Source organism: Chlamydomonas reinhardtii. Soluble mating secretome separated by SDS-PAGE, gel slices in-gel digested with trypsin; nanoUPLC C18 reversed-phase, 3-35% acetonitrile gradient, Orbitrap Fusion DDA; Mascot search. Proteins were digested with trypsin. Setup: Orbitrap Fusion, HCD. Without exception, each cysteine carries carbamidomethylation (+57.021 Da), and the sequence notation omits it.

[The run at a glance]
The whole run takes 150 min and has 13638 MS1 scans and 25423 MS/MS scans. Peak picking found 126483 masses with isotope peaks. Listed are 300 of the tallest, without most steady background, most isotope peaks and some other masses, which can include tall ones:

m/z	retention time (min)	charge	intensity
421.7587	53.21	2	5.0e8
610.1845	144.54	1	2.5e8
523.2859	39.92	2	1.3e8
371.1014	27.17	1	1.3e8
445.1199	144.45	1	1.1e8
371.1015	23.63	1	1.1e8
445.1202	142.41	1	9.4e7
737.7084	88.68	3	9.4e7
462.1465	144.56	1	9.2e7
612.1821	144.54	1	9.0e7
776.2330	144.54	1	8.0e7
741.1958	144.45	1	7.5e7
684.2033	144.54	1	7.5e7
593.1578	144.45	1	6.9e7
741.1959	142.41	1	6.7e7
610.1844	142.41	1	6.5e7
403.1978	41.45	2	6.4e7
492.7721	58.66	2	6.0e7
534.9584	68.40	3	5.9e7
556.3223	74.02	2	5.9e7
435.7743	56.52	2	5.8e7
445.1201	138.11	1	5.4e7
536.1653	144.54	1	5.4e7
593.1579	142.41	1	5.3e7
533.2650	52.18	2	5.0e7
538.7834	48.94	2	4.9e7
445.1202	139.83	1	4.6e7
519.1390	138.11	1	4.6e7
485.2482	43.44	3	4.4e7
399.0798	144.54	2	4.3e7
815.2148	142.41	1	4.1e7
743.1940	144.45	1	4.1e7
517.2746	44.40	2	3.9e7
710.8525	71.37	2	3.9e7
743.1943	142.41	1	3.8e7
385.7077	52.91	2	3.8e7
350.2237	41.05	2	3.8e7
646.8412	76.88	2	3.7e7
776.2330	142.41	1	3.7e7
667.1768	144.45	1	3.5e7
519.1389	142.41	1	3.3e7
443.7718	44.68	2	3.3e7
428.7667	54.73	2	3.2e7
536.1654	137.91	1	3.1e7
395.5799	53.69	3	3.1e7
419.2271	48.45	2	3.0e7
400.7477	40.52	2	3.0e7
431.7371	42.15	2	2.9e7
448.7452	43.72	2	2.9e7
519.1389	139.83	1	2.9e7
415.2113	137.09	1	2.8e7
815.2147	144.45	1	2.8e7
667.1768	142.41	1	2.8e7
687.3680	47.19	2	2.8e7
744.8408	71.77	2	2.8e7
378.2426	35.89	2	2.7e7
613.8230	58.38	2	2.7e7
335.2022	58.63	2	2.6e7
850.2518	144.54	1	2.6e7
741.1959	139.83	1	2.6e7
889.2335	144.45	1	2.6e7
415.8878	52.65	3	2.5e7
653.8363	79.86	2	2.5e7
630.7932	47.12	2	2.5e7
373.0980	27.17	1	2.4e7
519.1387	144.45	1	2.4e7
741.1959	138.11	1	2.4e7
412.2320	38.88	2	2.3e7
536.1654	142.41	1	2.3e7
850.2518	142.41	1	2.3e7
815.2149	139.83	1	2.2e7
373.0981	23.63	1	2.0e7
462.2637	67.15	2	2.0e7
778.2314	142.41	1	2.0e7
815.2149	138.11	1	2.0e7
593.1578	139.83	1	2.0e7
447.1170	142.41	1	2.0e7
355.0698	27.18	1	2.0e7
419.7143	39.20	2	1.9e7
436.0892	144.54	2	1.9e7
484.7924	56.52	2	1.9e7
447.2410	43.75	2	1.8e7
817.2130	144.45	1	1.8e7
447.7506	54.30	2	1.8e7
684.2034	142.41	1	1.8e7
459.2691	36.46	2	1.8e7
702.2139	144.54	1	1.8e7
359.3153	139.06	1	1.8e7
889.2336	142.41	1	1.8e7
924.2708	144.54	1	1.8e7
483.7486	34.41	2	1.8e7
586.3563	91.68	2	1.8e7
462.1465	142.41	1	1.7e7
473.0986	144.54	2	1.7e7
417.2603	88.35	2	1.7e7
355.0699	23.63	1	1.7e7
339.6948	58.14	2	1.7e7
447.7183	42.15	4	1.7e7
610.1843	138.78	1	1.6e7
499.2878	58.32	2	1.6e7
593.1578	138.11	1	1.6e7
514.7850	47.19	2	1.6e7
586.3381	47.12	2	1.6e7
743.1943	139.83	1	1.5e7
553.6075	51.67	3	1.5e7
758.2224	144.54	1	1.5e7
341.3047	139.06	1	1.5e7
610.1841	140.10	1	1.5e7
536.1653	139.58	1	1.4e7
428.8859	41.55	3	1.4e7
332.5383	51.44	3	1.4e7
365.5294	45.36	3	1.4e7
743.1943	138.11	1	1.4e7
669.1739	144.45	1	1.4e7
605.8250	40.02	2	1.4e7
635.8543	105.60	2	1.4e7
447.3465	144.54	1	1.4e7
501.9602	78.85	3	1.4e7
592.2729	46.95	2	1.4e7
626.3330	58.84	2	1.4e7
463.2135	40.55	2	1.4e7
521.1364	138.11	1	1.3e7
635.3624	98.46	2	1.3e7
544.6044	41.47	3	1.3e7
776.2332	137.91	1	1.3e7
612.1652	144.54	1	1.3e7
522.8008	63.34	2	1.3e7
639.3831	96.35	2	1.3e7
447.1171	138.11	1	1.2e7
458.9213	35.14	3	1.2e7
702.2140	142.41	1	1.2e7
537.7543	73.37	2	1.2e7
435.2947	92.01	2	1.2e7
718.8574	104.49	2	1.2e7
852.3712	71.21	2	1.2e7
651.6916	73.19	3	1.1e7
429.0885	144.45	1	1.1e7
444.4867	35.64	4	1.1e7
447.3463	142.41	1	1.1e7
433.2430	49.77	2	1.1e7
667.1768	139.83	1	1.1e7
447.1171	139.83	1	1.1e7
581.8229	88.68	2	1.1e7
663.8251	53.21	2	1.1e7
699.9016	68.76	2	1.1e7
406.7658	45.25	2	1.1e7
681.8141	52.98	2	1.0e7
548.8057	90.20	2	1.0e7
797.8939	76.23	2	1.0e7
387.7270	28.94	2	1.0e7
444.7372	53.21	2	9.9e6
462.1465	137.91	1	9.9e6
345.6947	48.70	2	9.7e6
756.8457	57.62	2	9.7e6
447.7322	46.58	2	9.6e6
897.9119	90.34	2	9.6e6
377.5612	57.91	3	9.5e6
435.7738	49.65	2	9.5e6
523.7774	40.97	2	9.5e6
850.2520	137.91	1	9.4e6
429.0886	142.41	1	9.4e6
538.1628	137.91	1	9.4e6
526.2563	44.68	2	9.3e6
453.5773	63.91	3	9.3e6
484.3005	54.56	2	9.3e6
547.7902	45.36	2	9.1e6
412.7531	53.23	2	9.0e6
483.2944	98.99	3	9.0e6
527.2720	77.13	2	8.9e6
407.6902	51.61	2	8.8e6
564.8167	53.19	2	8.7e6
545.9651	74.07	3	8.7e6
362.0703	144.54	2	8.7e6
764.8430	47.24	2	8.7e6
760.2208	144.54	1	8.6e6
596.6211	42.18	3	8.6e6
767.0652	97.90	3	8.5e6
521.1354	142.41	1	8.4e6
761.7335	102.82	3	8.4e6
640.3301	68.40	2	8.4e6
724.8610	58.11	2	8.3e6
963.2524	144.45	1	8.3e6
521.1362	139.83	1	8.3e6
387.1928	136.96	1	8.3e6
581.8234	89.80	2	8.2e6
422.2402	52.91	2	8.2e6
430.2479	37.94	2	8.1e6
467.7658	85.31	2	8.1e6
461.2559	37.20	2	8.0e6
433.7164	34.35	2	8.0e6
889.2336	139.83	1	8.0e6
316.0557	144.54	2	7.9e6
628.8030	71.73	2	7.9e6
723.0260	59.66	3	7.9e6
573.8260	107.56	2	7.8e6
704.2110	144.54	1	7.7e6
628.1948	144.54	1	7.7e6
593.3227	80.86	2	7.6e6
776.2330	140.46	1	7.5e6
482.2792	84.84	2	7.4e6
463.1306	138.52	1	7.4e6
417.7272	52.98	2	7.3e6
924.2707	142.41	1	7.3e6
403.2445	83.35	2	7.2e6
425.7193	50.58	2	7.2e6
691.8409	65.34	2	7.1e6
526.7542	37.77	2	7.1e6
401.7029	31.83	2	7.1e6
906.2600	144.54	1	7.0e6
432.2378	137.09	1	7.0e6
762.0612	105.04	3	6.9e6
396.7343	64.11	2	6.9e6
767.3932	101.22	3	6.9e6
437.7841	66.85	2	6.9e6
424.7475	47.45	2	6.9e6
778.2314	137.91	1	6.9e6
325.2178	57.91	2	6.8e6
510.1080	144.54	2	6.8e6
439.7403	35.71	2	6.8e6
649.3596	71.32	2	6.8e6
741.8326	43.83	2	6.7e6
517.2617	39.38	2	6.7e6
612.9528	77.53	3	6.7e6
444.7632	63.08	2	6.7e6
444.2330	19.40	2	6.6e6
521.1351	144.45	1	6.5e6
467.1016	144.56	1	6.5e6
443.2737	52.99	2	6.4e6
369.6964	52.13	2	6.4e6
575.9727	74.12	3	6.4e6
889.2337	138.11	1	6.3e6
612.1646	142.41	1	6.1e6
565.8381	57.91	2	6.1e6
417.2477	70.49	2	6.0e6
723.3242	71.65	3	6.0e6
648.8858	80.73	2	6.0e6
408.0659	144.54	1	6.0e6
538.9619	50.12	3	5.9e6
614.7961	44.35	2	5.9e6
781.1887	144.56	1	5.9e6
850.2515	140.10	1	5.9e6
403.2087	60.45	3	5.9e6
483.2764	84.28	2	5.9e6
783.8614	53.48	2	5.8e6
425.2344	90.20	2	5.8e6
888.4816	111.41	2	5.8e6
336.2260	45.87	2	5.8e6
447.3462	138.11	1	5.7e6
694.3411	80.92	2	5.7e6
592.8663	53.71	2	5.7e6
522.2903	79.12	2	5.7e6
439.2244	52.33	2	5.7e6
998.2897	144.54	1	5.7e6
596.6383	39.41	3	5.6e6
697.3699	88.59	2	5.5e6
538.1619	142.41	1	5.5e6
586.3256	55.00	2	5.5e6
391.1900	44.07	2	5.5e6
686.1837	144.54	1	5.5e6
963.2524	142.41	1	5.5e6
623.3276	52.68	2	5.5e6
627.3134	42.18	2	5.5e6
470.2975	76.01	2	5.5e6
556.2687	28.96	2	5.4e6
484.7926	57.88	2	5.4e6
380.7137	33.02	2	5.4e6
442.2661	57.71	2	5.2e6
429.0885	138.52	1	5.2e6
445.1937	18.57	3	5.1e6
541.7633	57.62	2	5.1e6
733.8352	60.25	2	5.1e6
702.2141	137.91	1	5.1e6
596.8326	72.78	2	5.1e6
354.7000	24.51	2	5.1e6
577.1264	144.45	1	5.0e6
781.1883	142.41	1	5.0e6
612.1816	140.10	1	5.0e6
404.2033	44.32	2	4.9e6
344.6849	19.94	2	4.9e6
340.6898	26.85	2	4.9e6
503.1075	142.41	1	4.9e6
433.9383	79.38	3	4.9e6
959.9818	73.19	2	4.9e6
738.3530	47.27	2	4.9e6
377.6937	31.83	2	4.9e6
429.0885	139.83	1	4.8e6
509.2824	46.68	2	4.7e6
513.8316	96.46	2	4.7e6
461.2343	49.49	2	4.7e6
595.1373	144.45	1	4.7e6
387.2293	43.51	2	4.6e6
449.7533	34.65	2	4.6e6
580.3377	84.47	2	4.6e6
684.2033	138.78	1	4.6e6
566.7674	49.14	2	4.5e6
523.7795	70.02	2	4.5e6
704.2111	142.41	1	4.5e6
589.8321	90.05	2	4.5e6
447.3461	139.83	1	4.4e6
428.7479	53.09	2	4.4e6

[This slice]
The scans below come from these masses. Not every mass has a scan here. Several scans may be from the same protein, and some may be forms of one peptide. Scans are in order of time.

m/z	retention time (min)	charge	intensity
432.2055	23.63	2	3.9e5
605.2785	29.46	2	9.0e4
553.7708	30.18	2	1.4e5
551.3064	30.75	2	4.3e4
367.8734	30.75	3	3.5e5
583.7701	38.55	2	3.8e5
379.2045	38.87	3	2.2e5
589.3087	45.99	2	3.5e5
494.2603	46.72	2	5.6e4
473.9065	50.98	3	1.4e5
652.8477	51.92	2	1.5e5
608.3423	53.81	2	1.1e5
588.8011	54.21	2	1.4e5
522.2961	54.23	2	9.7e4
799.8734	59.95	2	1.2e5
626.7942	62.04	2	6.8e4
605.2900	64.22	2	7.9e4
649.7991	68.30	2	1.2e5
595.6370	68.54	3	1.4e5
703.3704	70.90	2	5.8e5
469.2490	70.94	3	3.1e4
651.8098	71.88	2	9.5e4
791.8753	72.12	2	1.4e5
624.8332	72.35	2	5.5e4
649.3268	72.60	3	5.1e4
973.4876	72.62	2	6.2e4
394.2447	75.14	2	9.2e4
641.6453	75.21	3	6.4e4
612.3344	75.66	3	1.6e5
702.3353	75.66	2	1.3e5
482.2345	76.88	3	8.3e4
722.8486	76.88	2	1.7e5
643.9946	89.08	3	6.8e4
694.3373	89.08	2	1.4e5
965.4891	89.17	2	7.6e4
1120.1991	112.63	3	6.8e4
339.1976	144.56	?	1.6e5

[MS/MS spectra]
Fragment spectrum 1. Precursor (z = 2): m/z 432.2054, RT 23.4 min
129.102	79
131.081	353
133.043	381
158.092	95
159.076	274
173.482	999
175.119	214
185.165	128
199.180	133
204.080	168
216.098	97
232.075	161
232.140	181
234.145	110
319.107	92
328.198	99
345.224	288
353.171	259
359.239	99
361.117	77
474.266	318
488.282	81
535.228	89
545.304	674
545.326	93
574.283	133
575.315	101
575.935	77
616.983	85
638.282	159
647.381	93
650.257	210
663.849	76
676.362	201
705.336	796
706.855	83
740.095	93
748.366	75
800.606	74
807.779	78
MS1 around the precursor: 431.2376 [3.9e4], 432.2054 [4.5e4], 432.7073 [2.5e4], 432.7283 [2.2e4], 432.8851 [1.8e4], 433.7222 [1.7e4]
Proposed sequence: SACAELGR (confidence 99%)
Protein: uracil phosphoribosyltransferase (CHLRE_11g467778v5, A0A2K3D7Z5)
Annotation:
* 175.119 = y1
* 232.140 = y2
* 345.224 = y3
* 474.266 = y4
* 545.304 = y5
* 705.336 = y6
* 353.171 = y6^2+
* 159.076 = b2
* 319.107 = b3
* 158.092 = y1-17
* 328.198 = y3-17
* 131.081 = a2
* 204.080 = internal-AC-28
* 232.075 = internal-AC
* 361.117 = internal-CAE
* 133.043 = Imm-C(cam)

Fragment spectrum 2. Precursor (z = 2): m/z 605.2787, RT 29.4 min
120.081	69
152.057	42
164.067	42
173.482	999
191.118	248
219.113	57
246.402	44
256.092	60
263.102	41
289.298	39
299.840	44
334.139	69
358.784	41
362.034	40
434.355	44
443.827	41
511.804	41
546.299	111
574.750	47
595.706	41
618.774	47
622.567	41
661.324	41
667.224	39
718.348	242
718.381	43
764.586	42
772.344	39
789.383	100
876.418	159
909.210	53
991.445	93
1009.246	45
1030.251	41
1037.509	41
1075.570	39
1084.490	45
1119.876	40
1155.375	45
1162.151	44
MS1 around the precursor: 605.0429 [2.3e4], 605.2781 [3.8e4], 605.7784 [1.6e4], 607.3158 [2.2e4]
Proposed sequence: AFDSAGN(+0.98)GQVSR (confidence 98%)
Protein: EF-hand domain-containing protein (CHLRE_10g466650v5, A8I1S7)
Annotation:
* 546.299 = y5
* 661.324 = y6
* 718.348 = y7
* 789.383 = y8
* 876.418 = y9
* 991.445 = y10
* 219.113 = b2
* 334.139 = b3
* 191.118 = a2
* 120.081 = Imm-F

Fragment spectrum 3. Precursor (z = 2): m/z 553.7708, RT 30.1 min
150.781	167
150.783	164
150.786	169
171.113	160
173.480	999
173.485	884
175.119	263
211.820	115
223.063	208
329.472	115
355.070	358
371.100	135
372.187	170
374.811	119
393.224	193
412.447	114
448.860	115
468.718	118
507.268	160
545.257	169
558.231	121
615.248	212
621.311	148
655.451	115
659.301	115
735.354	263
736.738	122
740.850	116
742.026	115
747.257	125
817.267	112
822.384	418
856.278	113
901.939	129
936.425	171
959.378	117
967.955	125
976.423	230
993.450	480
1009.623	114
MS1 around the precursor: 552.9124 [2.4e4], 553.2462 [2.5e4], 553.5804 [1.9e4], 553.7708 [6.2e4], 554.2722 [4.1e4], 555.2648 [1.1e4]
Proposed sequence: LGNSNNNAFR (confidence 99%)
Protein: EF-hand domain-containing protein (CHLRE_10g466650v5, A8I1S7)
Annotation:
* 175.119 = y1
* 393.224 = y3
* 507.268 = y4
* 621.311 = y5
* 735.354 = y6
* 822.384 = y7
* 936.425 = y8
* 468.718 = y8^2+
* 993.450 = y9
* 171.113 = b2
* 372.187 = b4
* 976.423 = y9-17
* 545.257 = parent-17^2+

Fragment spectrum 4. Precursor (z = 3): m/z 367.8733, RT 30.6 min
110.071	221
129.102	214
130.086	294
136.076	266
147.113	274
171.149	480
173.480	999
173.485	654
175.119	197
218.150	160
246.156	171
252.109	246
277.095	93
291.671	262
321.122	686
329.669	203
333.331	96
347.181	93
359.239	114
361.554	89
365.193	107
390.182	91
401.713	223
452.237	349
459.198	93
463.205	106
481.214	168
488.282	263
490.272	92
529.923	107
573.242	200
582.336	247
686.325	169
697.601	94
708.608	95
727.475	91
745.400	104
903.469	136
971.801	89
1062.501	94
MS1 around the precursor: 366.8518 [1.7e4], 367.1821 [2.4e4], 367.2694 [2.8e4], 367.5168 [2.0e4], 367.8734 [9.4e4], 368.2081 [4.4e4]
Proposed sequence: VVTGYHNIAK (confidence 99%)
Protein: ATP phosphoribosyltransferase (CHLRE_09g410650v5, A0A2K3DFM2)
Annotation:
* 147.113 = y1
* 218.150 = y2
* 582.336 = y5
* 291.671 = y5^2+
* 745.400 = y6
* 401.713 = y7^2+
* 903.469 = y8
* 452.237 = y8^2+
* 129.102 = y1-18
* 130.086 = y1-17
* 171.149 = a2
* 365.193 = internal-HNI
* 459.198 = internal-TGYH
* 110.071 = Imm-H
* 136.076 = Imm-Y

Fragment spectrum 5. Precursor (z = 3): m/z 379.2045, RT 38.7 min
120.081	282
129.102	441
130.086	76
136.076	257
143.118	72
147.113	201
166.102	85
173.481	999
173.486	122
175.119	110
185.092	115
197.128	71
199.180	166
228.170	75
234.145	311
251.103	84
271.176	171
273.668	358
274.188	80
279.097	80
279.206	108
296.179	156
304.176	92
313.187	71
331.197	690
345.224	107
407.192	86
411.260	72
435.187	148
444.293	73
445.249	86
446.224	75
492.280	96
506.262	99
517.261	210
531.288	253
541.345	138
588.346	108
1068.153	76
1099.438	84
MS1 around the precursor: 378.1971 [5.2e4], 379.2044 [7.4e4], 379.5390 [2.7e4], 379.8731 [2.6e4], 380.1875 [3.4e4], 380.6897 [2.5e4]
Proposed sequence: VKDYLADPSK (confidence 99%)
Protein: 60S acidic ribosomal protein P0 (CHLRE_12g520500v5, A8J5Z0)
Annotation:
* 147.113 = y1
* 234.145 = y2
* 331.197 = y3
* 166.102 = y3^2+
* 446.224 = y4
* 517.261 = y5
* 228.170 = b2
* 506.262 = b4
* 129.102 = y1-18
* 130.086 = y1-17
* 313.187 = y3-18
* 407.192 = internal-KDY
* 136.076 = Imm-Y

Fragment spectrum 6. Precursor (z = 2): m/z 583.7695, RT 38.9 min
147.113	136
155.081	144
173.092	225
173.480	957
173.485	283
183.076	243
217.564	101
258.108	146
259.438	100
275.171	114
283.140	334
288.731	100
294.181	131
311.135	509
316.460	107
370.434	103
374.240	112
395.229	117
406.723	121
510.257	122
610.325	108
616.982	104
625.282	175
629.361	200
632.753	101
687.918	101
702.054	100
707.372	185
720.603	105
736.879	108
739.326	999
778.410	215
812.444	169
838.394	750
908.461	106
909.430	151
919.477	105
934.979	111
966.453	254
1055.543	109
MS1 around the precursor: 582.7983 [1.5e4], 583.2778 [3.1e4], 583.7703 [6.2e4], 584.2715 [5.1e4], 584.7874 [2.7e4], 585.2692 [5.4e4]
Proposed sequence: EAGAVNDDTFK (confidence 99%)
Protein: Thioredoxin M-type, chloroplastic (TRXM, P23400)
Annotation:
* 147.113 = y1
* 294.181 = y2
* 395.229 = y3
* 510.257 = y4
* 625.282 = y5
* 739.326 = y6
* 838.394 = y7
* 909.430 = y8
* 966.453 = y9
* 258.108 = b3
* 183.076 = b2-18
* 311.135 = b4-18
* 173.092 = a2

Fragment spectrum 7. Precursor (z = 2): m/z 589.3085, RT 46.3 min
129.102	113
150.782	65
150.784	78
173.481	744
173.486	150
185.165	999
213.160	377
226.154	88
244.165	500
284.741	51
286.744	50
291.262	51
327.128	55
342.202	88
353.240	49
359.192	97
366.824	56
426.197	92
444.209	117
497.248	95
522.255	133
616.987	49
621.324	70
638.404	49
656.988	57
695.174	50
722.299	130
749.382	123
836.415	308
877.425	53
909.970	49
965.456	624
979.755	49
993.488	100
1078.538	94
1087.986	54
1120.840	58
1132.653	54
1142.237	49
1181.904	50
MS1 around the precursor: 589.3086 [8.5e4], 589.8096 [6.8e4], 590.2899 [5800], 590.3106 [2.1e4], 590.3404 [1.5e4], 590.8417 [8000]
Proposed sequence: VIESGAVYDPK (confidence 99%)
Protein: 60S acidic ribosomal protein P0 (CHLRE_12g520500v5, A8J5Z0)
Annotation:
* 244.165 = y2
* 359.192 = y3
* 522.255 = y4
* 621.324 = y5
* 749.382 = y7
* 836.415 = y8
* 965.456 = y9
* 1078.538 = y10
* 213.160 = b2
* 342.202 = b3
* 129.102 = y1-18
* 226.154 = y2-18
* 185.165 = a2

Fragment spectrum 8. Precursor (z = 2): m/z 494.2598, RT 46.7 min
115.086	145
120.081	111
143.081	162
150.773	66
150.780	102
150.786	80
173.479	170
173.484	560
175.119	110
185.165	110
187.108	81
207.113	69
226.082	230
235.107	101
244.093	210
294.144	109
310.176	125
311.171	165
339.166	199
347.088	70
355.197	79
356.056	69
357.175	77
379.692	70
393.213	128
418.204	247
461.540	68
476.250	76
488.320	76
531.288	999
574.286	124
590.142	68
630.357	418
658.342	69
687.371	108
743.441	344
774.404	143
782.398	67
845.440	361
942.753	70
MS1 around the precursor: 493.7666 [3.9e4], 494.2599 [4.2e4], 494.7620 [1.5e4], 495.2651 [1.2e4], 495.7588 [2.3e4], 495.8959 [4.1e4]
Proposed sequence: AAASLTYYK (confidence 99%)
Protein: Glutathione S-transferase (CHLRE_01g044700v5, A0A2K3E7M3)
Annotation:
* 310.176 = y2
* 574.286 = y4
* 687.371 = y5
* 774.404 = y6
* 845.440 = y7
* 143.081 = b2
* 115.086 = a2
Likely interfering peptide: ENLVINER, 2+, precursor 493.77. Ions: y1 175.119, b2 244.093, b3 357.175, y3 418.204, y4 531.288, y5 630.357, y6 743.441

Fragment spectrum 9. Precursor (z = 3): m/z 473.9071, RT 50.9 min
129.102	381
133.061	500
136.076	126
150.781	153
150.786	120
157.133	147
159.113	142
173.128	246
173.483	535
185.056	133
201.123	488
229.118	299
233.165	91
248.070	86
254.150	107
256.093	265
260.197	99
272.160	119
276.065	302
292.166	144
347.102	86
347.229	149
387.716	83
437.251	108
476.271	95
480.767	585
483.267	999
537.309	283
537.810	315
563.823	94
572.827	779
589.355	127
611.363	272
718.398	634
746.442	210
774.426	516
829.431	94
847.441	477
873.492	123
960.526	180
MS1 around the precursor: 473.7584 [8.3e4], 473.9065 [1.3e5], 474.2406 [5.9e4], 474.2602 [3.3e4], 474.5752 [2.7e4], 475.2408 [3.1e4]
Proposed sequence: DCALSVYKPNPR (confidence 99%)
Protein: ATP phosphoribosyltransferase (CHLRE_09g410650v5, A0A2K3DFM2)
Annotation:
* 483.267 = y4
* 611.363 = y5
* 774.426 = y6
* 387.716 = y6^2+
* 873.492 = y7
* 437.251 = y7^2+
* 960.526 = y8
* 480.767 = y8^2+
* 537.309 = y9^2+
* 572.827 = y10^2+
* 276.065 = b2
* 347.102 = b3
* 563.823 = y10-18^2+
* 248.070 = a2
* 173.128 = internal-LS-28
* 201.123 = internal-LS
* 254.150 = internal-ALS-18
* 272.160 = internal-ALS
* 292.166 = internal-YK
* 136.076 = Imm-Y
* 537.810 = y9^2+ 13C
Likely interfering peptide: VEELESLK, 2+, precursor 473.76. Ions: b2 229.118, y2 260.197, y3 347.229, y4 476.271, y5 589.355, y6 718.398, y7 847.441

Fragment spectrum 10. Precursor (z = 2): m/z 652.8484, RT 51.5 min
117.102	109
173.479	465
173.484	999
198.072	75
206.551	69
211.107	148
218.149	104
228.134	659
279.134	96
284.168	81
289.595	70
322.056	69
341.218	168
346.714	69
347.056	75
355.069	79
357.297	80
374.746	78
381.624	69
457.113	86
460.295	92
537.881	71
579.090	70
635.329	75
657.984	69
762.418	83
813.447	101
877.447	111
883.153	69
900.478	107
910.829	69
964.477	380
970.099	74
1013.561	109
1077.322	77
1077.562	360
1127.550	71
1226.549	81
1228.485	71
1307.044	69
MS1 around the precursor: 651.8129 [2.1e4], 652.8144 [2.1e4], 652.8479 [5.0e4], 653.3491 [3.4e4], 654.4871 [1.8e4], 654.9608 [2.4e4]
Proposed sequence: NLIAMRMRGDK (confidence 40%)
Protein: Uncharacterized protein (CHLRE_06g311650v5, A0A2K3DRT3), if the peptide is right
Annotation:
* 964.477 = y8
* 1077.562 = y9
* 228.134 = b2
* 341.218 = b3
* 211.107 = b2-17

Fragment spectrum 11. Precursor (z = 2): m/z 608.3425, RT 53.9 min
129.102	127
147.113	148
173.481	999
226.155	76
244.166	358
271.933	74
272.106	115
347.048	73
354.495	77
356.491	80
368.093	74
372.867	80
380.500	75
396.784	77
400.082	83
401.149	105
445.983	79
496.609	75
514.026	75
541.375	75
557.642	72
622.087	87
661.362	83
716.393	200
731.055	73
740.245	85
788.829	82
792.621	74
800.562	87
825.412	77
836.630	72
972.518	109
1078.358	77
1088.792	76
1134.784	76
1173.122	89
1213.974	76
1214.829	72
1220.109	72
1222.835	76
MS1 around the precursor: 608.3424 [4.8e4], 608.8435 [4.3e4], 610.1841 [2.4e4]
Proposed sequence: KCETIIGAVPK (confidence 60%)
Protein: Thioredoxin M-type, chloroplastic (TRXM, P23400), if the peptide is right
Annotation:
* 147.113 = y1
* 244.166 = y2
* 972.518 = b9
* 129.102 = y1-18
* 226.155 = y2-18
* 272.106 = b2-17
* 401.149 = b3-17

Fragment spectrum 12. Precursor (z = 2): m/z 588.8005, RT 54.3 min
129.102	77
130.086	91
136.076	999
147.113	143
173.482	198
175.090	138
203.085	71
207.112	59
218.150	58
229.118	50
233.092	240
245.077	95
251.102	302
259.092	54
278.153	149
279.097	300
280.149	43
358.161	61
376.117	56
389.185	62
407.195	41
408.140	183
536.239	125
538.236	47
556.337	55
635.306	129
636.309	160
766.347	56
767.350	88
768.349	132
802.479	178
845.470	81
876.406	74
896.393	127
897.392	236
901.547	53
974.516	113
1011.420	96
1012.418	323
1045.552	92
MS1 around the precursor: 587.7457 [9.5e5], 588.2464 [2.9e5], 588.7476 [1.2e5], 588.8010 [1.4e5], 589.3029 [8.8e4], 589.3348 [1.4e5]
Proposed sequence: MAEDTQQLLK (confidence 90%)
Protein: ATP phosphoribosyltransferase (CHLRE_09g410650v5, A0A2K3DFM2)
Annotation:
* 147.113 = y1
* 845.470 = y7
* 974.516 = y8
* 1045.552 = y9
* 203.085 = b2
* 129.102 = y1-18
* 130.086 = y1-17
* 175.090 = a2
Likely interfering peptide: YDEMVEEMK, 2+, precursor 587.24. Ions: y2 278.153, b2 279.097, y3 407.195, b3 408.140, y4 536.239, y5 635.306, y6 766.347

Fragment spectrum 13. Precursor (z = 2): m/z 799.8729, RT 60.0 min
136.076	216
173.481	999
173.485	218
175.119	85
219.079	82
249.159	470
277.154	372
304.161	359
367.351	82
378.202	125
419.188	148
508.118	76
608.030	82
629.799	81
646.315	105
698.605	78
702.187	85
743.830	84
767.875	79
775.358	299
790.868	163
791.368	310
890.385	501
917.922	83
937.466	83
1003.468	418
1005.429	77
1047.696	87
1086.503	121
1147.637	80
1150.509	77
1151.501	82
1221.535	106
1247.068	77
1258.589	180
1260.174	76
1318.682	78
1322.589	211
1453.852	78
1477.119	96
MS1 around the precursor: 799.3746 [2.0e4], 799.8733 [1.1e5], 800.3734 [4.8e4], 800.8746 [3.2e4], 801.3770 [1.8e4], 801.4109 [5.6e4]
Proposed sequence: IYTAM(+15.99)IDEQVDER (confidence 99%)
Protein: uracil phosphoribosyltransferase (CHLRE_11g467778v5, A0A2K3D7Z5)
Annotation:
* 175.119 = y1
* 304.161 = y2
* 419.188 = y3
* 646.315 = y5
* 775.358 = y6
* 890.385 = y7
* 1003.468 = y8
* 1150.509 = y9
* 1221.535 = y10
* 1322.589 = y11
* 277.154 = b2
* 378.202 = b3
* 1086.503 = y9-64
* 1258.589 = y11-64
* 249.159 = a2
* 767.875 = parent-64^2+
* 790.868 = parent-18^2+
* 219.079 = internal-AM(+15.99)
* 136.076 = Imm-Y
* 791.368 = parent-18^2+ 13C

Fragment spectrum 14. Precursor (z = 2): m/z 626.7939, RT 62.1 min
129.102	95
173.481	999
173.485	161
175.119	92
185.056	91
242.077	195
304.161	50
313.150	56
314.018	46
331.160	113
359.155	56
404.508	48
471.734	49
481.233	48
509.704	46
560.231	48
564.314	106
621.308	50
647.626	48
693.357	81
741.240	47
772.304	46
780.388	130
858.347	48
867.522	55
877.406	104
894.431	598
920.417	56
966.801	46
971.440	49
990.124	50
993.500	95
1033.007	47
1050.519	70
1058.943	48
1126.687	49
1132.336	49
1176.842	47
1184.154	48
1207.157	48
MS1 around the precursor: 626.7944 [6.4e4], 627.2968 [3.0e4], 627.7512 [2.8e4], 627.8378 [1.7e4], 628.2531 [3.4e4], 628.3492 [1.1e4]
Proposed sequence: DSGVNSEFLER (confidence 99%)
Protein: ACT domain-containing protein (CHLRE_01g055453v5, A0A2K3E8D8)
Annotation:
* 175.119 = y1
* 304.161 = y2
* 564.314 = y4
* 693.357 = y5
* 780.388 = y6
* 894.431 = y7
* 993.500 = y8
* 1050.519 = y9
* 359.155 = b4
* 560.231 = b6
* 877.406 = y7-17
* 185.056 = b2-18
* 242.077 = b3-18
* 331.160 = a4

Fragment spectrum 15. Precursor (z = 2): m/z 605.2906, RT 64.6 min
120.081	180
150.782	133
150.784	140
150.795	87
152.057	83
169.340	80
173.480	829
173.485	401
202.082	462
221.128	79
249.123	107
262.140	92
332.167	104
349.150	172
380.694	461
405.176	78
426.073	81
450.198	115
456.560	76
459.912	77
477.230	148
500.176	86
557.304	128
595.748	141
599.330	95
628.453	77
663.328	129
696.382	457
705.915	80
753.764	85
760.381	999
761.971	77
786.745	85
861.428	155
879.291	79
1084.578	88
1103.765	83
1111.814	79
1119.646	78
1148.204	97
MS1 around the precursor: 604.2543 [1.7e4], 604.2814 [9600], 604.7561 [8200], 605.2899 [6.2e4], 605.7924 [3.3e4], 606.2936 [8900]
Proposed sequence: SNFTPPPM(+15.99)FR (confidence 90%)
Protein: uracil phosphoribosyltransferase (CHLRE_11g467778v5, A0A2K3D7Z5)
Annotation:
* 663.328 = y5
* 332.167 = y5^2+
* 760.381 = y6
* 380.694 = y6^2+
* 861.428 = y7
* 202.082 = b2
* 349.150 = b3
* 450.198 = b4
* 599.330 = y5-64
* 696.382 = y6-64
* 120.081 = Imm-F

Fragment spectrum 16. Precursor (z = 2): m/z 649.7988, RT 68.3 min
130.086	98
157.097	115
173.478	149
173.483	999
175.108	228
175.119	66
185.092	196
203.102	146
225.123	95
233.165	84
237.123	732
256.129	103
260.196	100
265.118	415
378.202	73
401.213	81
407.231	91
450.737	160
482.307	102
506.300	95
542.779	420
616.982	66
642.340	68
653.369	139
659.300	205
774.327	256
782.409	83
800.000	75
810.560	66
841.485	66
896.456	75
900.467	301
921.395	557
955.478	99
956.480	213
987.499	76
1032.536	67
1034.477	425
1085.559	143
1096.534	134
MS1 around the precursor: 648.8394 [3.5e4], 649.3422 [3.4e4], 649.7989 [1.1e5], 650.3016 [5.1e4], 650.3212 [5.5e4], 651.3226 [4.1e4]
Proposed sequence: TYIFDEEPER (confidence 99%)
Protein: ATP phosphoribosyltransferase (CHLRE_09g410650v5, A0A2K3DFM2)
Annotation:
* 175.119 = y1
* 401.213 = y3
* 659.300 = y5
* 774.327 = y6
* 921.395 = y7
* 1034.477 = y8
* 265.118 = b2
* 378.202 = b3
* 237.123 = a2

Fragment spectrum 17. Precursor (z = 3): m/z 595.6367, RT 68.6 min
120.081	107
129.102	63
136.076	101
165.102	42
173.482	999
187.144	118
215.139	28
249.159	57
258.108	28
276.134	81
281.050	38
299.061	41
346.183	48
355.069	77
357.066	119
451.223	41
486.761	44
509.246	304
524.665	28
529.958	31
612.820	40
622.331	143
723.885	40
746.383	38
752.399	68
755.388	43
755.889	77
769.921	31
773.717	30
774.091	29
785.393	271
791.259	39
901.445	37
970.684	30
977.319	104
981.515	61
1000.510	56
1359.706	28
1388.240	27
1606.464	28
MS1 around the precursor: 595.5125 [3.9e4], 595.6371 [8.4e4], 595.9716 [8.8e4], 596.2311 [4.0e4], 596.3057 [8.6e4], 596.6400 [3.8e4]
Proposed sequence: FQEGVKDPVYIYGNR (confidence 99%)
Protein: MEKHLA domain-containing protein (CHLRE_03g186000v5, A0A2K3DY23)
Annotation:
* 346.183 = y3
* 509.246 = y4
* 622.331 = y5
* 785.393 = y6
* 981.515 = y8
* 612.820 = y10^2+
* 755.388 = y13^2+
* 276.134 = b2
* 901.445 = b8
* 451.223 = b8^2+
* 1000.510 = b9
* 746.383 = y13-18^2+
* 120.081 = Imm-F
* 136.076 = Imm-Y
* 755.889 = y13^2+ 13C

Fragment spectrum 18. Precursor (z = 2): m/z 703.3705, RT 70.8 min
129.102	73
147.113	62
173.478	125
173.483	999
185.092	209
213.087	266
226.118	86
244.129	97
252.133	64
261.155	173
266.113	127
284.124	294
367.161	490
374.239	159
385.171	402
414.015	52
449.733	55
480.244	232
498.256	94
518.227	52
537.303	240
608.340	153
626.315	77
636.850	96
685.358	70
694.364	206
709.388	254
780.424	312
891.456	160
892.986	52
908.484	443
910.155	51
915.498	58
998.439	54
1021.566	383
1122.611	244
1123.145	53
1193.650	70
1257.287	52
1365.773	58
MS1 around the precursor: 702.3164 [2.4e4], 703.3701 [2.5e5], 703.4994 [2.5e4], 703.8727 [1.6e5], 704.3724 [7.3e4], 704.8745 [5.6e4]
Proposed sequence: DPATLQATAYLNK (confidence 99%)
Protein: uracil phosphoribosyltransferase (CHLRE_11g467778v5, A0A2K3D7Z5)
Annotation:
* 147.113 = y1
* 261.155 = y2
* 374.239 = y3
* 537.303 = y4
* 608.340 = y5
* 709.388 = y6
* 780.424 = y7
* 908.484 = y8
* 1021.566 = y9
* 1122.611 = y10
* 1193.650 = y11
* 213.087 = b2
* 284.124 = b3
* 385.171 = b4
* 498.256 = b5
* 626.315 = b6
* 129.102 = y1-18
* 244.129 = y2-17
* 891.456 = y8-17
* 636.850 = y12-18^2+
* 266.113 = b3-18
* 367.161 = b4-18
* 480.244 = b5-18
* 185.092 = a2
* 694.364 = parent-18^2+

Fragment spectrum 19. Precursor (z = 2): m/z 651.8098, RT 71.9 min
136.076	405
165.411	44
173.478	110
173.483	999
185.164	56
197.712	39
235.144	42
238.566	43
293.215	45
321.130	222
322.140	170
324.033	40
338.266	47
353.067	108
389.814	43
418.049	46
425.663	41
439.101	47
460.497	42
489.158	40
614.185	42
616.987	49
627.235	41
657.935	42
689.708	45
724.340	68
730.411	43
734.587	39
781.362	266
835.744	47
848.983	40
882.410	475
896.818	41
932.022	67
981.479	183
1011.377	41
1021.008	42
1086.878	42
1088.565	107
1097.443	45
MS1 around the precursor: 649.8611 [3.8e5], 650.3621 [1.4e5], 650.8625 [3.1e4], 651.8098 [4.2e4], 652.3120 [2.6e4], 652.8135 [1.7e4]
Proposed sequence: TGYVTGYEAWR (confidence 90%)
Protein: MEKHLA domain-containing protein (CHLRE_03g186000v5, A0A2K3DY23)
Annotation:
* 724.340 = y5
* 781.362 = y6
* 882.410 = y7
* 981.479 = y8
* 322.140 = b3
* 136.076 = Imm-Y

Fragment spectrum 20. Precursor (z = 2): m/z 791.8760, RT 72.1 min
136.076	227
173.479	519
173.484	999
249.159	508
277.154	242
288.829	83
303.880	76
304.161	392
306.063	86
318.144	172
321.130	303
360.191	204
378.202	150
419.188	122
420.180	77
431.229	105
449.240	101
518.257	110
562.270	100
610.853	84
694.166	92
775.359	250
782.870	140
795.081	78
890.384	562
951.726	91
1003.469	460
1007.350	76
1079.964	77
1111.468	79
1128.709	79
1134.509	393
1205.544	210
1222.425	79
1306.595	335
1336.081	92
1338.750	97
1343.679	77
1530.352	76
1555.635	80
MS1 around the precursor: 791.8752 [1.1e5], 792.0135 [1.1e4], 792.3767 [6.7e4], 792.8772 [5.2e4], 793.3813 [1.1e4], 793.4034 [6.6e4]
Against scan 13, the neutral mass is about 15.99 Da lighter. The peaks in common include scan 13's b2, b3, y2, y3, y6, y7 and y8. Shifted by that mass: that scan's y9 to 1134.509, y10 to 1205.544, y11 to 1306.595.
Proposed sequence: IYTAMIDEQVDER (confidence 99%)
Protein: uracil phosphoribosyltransferase (CHLRE_11g467778v5, A0A2K3D7Z5)
Annotation:
* 304.161 = y2
* 419.188 = y3
* 518.257 = y4
* 775.359 = y6
* 890.384 = y7
* 1003.469 = y8
* 1134.509 = y9
* 1205.544 = y10
* 1306.595 = y11
* 277.154 = b2
* 378.202 = b3
* 449.240 = b4
* 360.191 = b3-18
* 431.229 = b4-18
* 562.270 = b5-18
* 249.159 = a2
* 782.870 = parent-18^2+
* 136.076 = Imm-Y

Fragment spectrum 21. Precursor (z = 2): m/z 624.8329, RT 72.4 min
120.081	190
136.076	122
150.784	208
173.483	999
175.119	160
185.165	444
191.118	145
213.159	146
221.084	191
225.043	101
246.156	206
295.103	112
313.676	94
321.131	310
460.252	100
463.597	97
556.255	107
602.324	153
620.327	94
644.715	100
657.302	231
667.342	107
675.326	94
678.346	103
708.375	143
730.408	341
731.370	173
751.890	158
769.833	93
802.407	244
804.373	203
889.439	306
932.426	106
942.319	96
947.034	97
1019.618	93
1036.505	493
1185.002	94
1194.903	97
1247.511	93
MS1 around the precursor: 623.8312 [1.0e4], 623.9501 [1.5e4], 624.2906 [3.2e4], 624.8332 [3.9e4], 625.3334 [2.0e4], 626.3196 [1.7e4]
Proposed sequence: VIFSAEQIDAR (confidence 99%)
Protein: Hypoxanthine phosphoribosyltransferase (CHLRE_08g358900v5, A0A2K3DGA9)
Annotation:
* 175.119 = y1
* 246.156 = y2
* 602.324 = y5
* 731.370 = y6
* 802.407 = y7
* 889.439 = y8
* 1036.505 = y9
* 213.159 = b2
* 185.165 = a2
* 120.081 = Imm-F

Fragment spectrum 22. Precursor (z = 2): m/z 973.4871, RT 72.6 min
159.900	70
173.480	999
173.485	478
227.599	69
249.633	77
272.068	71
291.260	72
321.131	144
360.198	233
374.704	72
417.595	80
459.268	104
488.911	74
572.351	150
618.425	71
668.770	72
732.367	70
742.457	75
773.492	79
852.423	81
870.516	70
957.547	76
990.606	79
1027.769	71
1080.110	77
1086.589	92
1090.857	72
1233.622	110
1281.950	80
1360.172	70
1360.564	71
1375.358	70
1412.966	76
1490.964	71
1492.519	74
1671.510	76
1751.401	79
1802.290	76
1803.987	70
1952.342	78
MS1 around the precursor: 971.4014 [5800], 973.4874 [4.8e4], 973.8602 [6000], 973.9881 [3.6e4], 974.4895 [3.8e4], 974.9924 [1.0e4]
Proposed sequence: EIEGGNIM(+15.99)ESQGILVANR (confidence 99%)
Protein: ATP phosphoribosyltransferase (CHLRE_09g410650v5, A0A2K3DFM2)
Annotation:
* 360.198 = y3
* 459.268 = y4
* 572.351 = y5
* 742.457 = y7
* 870.516 = y8
* 957.547 = y9
* 1086.589 = y10
* 1233.622 = y11
* 852.423 = y16^2+

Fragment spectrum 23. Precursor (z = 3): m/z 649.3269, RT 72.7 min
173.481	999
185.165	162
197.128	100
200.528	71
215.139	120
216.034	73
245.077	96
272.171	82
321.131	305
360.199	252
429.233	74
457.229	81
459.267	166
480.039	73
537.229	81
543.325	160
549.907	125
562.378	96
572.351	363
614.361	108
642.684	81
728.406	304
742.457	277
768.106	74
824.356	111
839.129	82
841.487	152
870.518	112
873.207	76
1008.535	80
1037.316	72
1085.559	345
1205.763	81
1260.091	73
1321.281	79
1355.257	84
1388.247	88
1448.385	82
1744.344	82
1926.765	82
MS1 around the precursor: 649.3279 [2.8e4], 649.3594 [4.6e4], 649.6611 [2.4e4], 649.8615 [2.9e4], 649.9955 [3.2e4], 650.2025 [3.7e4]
Same neutral mass as scan 22, at another charge and at about the same time. Shared peaks include that scan's y3, y4, y5, y7 and y8.
Proposed sequence: EIEGGNIM(+15.99)ESQGILVANR (confidence 90%)
Protein: ATP phosphoribosyltransferase (CHLRE_09g410650v5, A0A2K3DFM2)
Annotation:
* 360.199 = y3
* 459.267 = y4
* 572.351 = y5
* 742.457 = y7
* 870.518 = y8
* 215.139 = a2
Likely interfering peptide: LVDELNAGTIPR, 2+, precursor 649.36. Ions: y2 272.171, b4 457.229, y5 543.325, y6 614.361, y7 728.406, y8 841.487, y10 1085.559

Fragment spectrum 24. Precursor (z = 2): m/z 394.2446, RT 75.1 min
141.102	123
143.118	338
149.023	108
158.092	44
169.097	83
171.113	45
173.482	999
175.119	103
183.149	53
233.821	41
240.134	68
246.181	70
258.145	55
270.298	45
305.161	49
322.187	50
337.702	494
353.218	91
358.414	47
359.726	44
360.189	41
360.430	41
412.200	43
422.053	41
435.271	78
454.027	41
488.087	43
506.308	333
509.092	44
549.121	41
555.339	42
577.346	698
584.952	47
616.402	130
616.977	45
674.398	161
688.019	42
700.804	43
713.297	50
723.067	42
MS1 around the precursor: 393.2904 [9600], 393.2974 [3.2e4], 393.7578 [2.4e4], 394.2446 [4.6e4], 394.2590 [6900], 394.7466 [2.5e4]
Proposed sequence: LPAALFR (confidence 99%)
Protein: MEKHLA domain-containing protein (CHLRE_03g186000v5, A0A2K3DY23)
Annotation:
* 175.119 = y1
* 322.187 = y2
* 435.271 = y3
* 506.308 = y4
* 577.346 = y5
* 674.398 = y6
* 337.702 = y6^2+
* 353.218 = b4
* 158.092 = y1-17
* 305.161 = y2-17
* 183.149 = a2
* 141.102 = internal-PA-28
* 169.097 = internal-PA
* 240.134 = internal-PAA

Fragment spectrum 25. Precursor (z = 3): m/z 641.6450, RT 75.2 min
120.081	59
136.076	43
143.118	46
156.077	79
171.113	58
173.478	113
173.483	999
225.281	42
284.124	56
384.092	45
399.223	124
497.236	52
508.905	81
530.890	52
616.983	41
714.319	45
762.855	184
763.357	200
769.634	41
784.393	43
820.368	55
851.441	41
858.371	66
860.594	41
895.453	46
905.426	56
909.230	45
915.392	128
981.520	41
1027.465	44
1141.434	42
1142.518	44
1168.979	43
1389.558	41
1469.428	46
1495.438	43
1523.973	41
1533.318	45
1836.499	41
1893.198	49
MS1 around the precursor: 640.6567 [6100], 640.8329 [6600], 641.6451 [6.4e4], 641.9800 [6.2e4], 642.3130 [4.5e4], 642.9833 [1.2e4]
Proposed sequence: LGLDPADVNIGGSSN(+0.98)GNGKH (confidence 45%); alternatively LGLDPADVNIGGSSNGN(+0.98)GKH (confidence 45%)
Protein: ATP phosphoribosyltransferase (CHLRE_09g410650v5, A0A2K3DFM2)
Annotation for the first candidate:
* 156.077 = y1
* 714.319 = y7
* 858.371 = y9
* 915.392 = y10
* 1142.518 = y12
* 762.855 = y16^2+
* 820.368 = y17^2+
* 905.426 = y19^2+
* 171.113 = b2
* 399.223 = b4
* 895.453 = b9
* 143.118 = a2
* 284.124 = internal-DPA
* 497.236 = internal-PADVN
* 763.357 = y16^2+ 13C

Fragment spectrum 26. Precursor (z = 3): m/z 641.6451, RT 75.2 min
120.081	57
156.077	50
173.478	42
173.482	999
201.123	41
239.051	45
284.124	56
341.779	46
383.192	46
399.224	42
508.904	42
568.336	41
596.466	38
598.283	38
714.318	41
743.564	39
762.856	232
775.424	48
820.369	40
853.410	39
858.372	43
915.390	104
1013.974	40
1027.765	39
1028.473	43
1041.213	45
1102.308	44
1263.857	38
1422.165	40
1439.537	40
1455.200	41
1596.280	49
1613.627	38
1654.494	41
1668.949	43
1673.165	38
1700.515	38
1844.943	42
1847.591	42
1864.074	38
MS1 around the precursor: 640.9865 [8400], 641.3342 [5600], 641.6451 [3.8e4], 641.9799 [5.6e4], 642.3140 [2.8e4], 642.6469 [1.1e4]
Proposed sequence: LGLDPADVNIGGSSN(+0.98)GNGKH (confidence 40%); alternatively LGLDPADVNIGGSSNGN(+0.98)GKH (confidence 40%)
Protein: ATP phosphoribosyltransferase (CHLRE_09g410650v5, A0A2K3DFM2)
Annotation for the first candidate:
* 156.077 = y1
* 714.318 = y7
* 858.372 = y9
* 915.390 = y10
* 1028.473 = y11
* 762.856 = y16^2+
* 820.369 = y17^2+
* 399.224 = b4
* 284.124 = internal-DPA
* 383.192 = internal-GLDP

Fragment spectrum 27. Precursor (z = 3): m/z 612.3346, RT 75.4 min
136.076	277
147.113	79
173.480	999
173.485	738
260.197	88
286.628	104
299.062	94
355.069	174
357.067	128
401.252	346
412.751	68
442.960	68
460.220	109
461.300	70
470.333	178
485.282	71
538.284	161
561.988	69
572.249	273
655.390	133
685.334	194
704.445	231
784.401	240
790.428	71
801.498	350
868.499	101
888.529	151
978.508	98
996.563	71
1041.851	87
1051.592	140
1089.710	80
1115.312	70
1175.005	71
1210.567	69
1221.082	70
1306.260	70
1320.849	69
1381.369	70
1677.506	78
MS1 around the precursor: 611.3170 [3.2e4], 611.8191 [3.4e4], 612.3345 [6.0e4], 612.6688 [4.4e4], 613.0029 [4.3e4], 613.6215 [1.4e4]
Proposed sequence: APQQM(+15.99)LVYSPPHPLIK (confidence 99%)
Protein: uracil phosphoribosyltransferase (CHLRE_11g467778v5, A0A2K3D7Z5)
Annotation:
* 147.113 = y1
* 260.197 = y2
* 470.333 = y4
* 704.445 = y6
* 801.498 = y7
* 401.252 = y7^2+
* 888.529 = y8
* 1051.592 = y9
* 572.249 = b5
* 685.334 = b6
* 784.401 = b7
* 655.390 = internal-PPHPLI
* 136.076 = Imm-Y

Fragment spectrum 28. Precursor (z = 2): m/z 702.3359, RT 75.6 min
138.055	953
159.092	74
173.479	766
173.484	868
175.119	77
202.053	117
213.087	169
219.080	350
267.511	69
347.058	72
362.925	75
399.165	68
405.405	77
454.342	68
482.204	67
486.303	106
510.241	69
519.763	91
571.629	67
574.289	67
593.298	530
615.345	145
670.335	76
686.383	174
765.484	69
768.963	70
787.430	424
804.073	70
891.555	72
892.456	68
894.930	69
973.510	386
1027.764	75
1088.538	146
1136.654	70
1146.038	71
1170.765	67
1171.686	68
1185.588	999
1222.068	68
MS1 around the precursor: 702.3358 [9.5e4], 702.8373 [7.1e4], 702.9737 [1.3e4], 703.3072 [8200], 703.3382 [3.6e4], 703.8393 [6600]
Proposed sequence: AM(+15.99)PDWTAETPLR (confidence 99%)
Protein: ATP phosphoribosyltransferase (CHLRE_09g410650v5, A0A2K3DFM2)
Annotation:
* 175.119 = y1
* 486.303 = y4
* 615.345 = y5
* 686.383 = y6
* 787.430 = y7
* 973.510 = y8
* 1088.538 = y9
* 1185.588 = y10
* 593.298 = y10^2+
* 219.080 = b2
* 670.335 = parent-64^2+
* 213.087 = internal-PD
* 399.165 = internal-PDW
* 159.092 = Imm-W

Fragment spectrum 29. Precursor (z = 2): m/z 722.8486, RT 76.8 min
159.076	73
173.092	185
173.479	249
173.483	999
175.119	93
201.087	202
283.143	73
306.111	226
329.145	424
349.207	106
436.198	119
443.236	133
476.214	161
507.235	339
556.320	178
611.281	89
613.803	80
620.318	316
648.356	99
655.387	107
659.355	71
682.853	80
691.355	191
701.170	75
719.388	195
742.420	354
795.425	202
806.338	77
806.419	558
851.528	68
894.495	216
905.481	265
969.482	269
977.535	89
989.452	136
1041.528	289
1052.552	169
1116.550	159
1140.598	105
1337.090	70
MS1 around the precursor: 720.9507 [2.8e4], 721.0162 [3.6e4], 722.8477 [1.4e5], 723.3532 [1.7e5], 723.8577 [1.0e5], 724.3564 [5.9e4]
Proposed sequence: AEQFYSVIANM(+15.99)R (confidence 99%)
Protein: ATP phosphoribosyltransferase (CHLRE_09g410650v5, A0A2K3DFM2)
Annotation:
* 175.119 = y1
* 436.198 = y3
* 507.235 = y4
* 620.318 = y5
* 719.388 = y6
* 806.419 = y7
* 969.482 = y8
* 1116.550 = y9
* 201.087 = b2
* 329.145 = b3
* 476.214 = b4
* 443.236 = y4-64
* 556.320 = y5-64
* 655.387 = y6-64
* 742.420 = y7-64
* 905.481 = y8-64
* 1052.552 = y9-64
* 613.803 = y10-18^2+
* 173.092 = a2

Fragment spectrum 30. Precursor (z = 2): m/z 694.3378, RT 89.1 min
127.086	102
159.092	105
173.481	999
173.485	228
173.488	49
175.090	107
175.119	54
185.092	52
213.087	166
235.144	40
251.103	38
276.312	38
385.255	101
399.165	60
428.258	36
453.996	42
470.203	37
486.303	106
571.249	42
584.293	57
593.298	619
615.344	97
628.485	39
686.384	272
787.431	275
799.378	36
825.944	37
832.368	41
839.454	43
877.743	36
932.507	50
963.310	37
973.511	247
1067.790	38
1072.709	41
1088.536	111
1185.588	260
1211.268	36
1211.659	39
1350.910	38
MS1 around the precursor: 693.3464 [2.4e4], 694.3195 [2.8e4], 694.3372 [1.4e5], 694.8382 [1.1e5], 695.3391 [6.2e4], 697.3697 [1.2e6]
Compared with scan 28, this peptide measures about 16.00 Da lighter. Recurring here: that scan's y4, y5, y6, y7, y8, y9, y10 and y10^2+.
Proposed sequence: AMPDWTAETPLR (confidence 99%)
Protein: ATP phosphoribosyltransferase (CHLRE_09g410650v5, A0A2K3DFM2)
Annotation:
* 175.119 = y1
* 385.255 = y3
* 486.303 = y4
* 615.344 = y5
* 686.384 = y6
* 787.431 = y7
* 973.511 = y8
* 1088.536 = y9
* 1185.588 = y10
* 593.298 = y10^2+
* 584.293 = y10-18^2+
* 175.090 = a2
* 185.092 = internal-PD-28
* 213.087 = internal-PD
* 399.165 = internal-PDW
* 571.249 = internal-PDWTA
* 159.092 = Imm-W

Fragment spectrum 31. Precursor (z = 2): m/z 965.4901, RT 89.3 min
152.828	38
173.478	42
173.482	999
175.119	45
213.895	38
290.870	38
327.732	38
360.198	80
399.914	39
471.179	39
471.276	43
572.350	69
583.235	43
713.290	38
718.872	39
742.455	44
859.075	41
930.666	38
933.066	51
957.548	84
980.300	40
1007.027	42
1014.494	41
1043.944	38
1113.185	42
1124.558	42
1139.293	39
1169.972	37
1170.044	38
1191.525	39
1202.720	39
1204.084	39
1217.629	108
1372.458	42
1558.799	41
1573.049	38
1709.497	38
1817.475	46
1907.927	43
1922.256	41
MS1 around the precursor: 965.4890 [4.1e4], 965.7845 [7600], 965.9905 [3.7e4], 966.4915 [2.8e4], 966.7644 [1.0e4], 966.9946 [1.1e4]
Against scan 23, this peptide measures about 15.99 Da lighter. Shared peaks include scan 23's y3, y5 and y7.
Proposed sequence: EIEGGNIMESQGILVANR (confidence 90%)
Protein: ATP phosphoribosyltransferase (CHLRE_09g410650v5, A0A2K3DFM2)
Annotation:
* 175.119 = y1
* 360.198 = y3
* 572.350 = y5
* 742.455 = y7
* 957.548 = y9
* 1217.629 = y11
* 1558.799 = y15
* 583.235 = b6-17

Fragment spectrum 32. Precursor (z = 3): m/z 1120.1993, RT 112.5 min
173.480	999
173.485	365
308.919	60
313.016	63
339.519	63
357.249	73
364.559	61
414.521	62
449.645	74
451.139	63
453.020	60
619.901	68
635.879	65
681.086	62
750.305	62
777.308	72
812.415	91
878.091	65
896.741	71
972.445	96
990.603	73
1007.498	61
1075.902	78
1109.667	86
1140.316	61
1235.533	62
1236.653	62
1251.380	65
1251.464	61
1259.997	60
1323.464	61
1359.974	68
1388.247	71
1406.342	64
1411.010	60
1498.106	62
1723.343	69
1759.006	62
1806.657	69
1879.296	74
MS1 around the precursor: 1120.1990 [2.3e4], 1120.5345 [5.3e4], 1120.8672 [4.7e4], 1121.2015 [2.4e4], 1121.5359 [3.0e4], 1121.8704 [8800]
Proposed sequence: EFQPTM(+15.99)EQQVETPLGAIADATICDPDQPIK (confidence 60%)
Protein: uracil phosphoribosyltransferase (CHLRE_11g467778v5, A0A2K3D7Z5), if the peptide is right
Annotation:
* 357.249 = y3
* 812.415 = y7
* 972.445 = y8
* 750.305 = b6

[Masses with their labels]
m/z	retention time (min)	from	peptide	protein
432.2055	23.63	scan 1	SACAELGR	uracil phosphoribosyltransferase (A0A2K3D7Z5)
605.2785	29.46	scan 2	AFDSAGN(+0.98)GQVSR	EF-hand domain-containing protein (A8I1S7)
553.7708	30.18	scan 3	LGNSNNNAFR	EF-hand domain-containing protein (A8I1S7)
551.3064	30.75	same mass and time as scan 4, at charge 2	VVTGYHNIAK	ATP phosphoribosyltransferase (A0A2K3DFM2)
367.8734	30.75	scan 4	VVTGYHNIAK	ATP phosphoribosyltransferase (A0A2K3DFM2)
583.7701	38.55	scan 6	EAGAVNDDTFK	TRXM
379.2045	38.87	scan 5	VKDYLADPSK	60S acidic ribosomal protein P0 (A8J5Z0)
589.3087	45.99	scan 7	VIESGAVYDPK	60S acidic ribosomal protein P0 (A8J5Z0)
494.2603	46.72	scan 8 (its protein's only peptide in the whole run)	AAASLTYYK	Glutathione S-transferase (A0A2K3E7M3) (rests on one peptide)
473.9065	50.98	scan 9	DCALSVYKPNPR	ATP phosphoribosyltransferase (A0A2K3DFM2)
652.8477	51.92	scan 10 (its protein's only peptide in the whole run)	NLIAMRMRGDK (only a guess)	Uncharacterized protein (A0A2K3DRT3), if the peptide is right (rests on one peptide)
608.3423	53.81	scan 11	KCETIIGAVPK (uncertain)	TRXM, if the peptide is right
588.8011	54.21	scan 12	MAEDTQQLLK	ATP phosphoribosyltransferase (A0A2K3DFM2)
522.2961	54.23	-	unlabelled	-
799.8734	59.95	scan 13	IYTAM(+15.99)IDEQVDER	uracil phosphoribosyltransferase (A0A2K3D7Z5)
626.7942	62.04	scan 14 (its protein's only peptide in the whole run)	DSGVNSEFLER	ACT domain-containing protein (A0A2K3E8D8) (rests on one peptide)
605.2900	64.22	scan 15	SNFTPPPM(+15.99)FR	uracil phosphoribosyltransferase (A0A2K3D7Z5)
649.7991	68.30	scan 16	TYIFDEEPER	ATP phosphoribosyltransferase (A0A2K3DFM2)
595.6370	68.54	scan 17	FQEGVKDPVYIYGNR	MEKHLA domain-containing protein (A0A2K3DY23)
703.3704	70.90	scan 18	DPATLQATAYLNK	uracil phosphoribosyltransferase (A0A2K3D7Z5)
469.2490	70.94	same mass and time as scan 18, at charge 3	DPATLQATAYLNK	uracil phosphoribosyltransferase (A0A2K3D7Z5)
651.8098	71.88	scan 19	TGYVTGYEAWR	MEKHLA domain-containing protein (A0A2K3DY23)
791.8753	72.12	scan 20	IYTAMIDEQVDER	uracil phosphoribosyltransferase (A0A2K3D7Z5)
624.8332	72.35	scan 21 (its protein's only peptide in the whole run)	VIFSAEQIDAR	Hypoxanthine phosphoribosyltransferase (A0A2K3DGA9) (rests on one peptide)
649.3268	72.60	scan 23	EIEGGNIM(+15.99)ESQGILVANR	ATP phosphoribosyltransferase (A0A2K3DFM2)
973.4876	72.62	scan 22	EIEGGNIM(+15.99)ESQGILVANR	ATP phosphoribosyltransferase (A0A2K3DFM2)
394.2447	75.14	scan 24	LPAALFR	MEKHLA domain-containing protein (A0A2K3DY23)
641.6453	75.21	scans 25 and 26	LGLDPADVNIGGSSN(+0.98)GNGKH (site uncertain)	ATP phosphoribosyltransferase (A0A2K3DFM2)
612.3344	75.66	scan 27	APQQM(+15.99)LVYSPPHPLIK	uracil phosphoribosyltransferase (A0A2K3D7Z5)
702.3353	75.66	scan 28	AM(+15.99)PDWTAETPLR	ATP phosphoribosyltransferase (A0A2K3DFM2)
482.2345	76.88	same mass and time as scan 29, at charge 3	AEQFYSVIANM(+15.99)R	ATP phosphoribosyltransferase (A0A2K3DFM2)
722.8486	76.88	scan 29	AEQFYSVIANM(+15.99)R	ATP phosphoribosyltransferase (A0A2K3DFM2)
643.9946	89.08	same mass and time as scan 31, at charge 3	EIEGGNIMESQGILVANR	ATP phosphoribosyltransferase (A0A2K3DFM2)
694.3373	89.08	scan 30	AMPDWTAETPLR	ATP phosphoribosyltransferase (A0A2K3DFM2)
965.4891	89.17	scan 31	EIEGGNIMESQGILVANR	ATP phosphoribosyltransferase (A0A2K3DFM2)
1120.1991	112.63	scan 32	EFQPTM(+15.99)EQQVETPLGAIADATICDPDQPIK (uncertain)	uracil phosphoribosyltransferase (A0A2K3D7Z5), if the peptide is right
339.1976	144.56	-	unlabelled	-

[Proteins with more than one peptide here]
- Scans 1, 13, 15, 18, 20 and 27: 5 peptides of uracil phosphoribosyltransferase (CHLRE_11g467778v5, A0A2K3D7Z5). These scans cover residues 46-61, 69-86, 156-168 and 231-243 of its 264 residues. Scan 32 may belong here too.
- Scans 2 and 3: 2 peptides of EF-hand domain-containing protein (CHLRE_10g466650v5, A8I1S7). These scans cover residues 177-186 and 296-307 of its 352 residues.
- Scans 4, 9, 12, 16, 22, 23, 25, 26, 28, 29, 30 and 31: 8 peptides of ATP phosphoribosyltransferase (CHLRE_09g410650v5, A0A2K3DFM2). These scans cover residues 90-111, 197-218, 267-284, 310-321, 395-404 and 412-431 of its 431 residues.
- Scans 5 and 7: 2 peptides of 60S acidic ribosomal protein P0 (CHLRE_12g520500v5, A8J5Z0). These scans cover residues 200-210 and 273-282 of its 320 residues.
- Scans 17, 19 and 24: 3 peptides of MEKHLA domain-containing protein (CHLRE_03g186000v5, A0A2K3DY23). These scans cover residues 116-122, 133-147 and 189-199 of its 336 residues.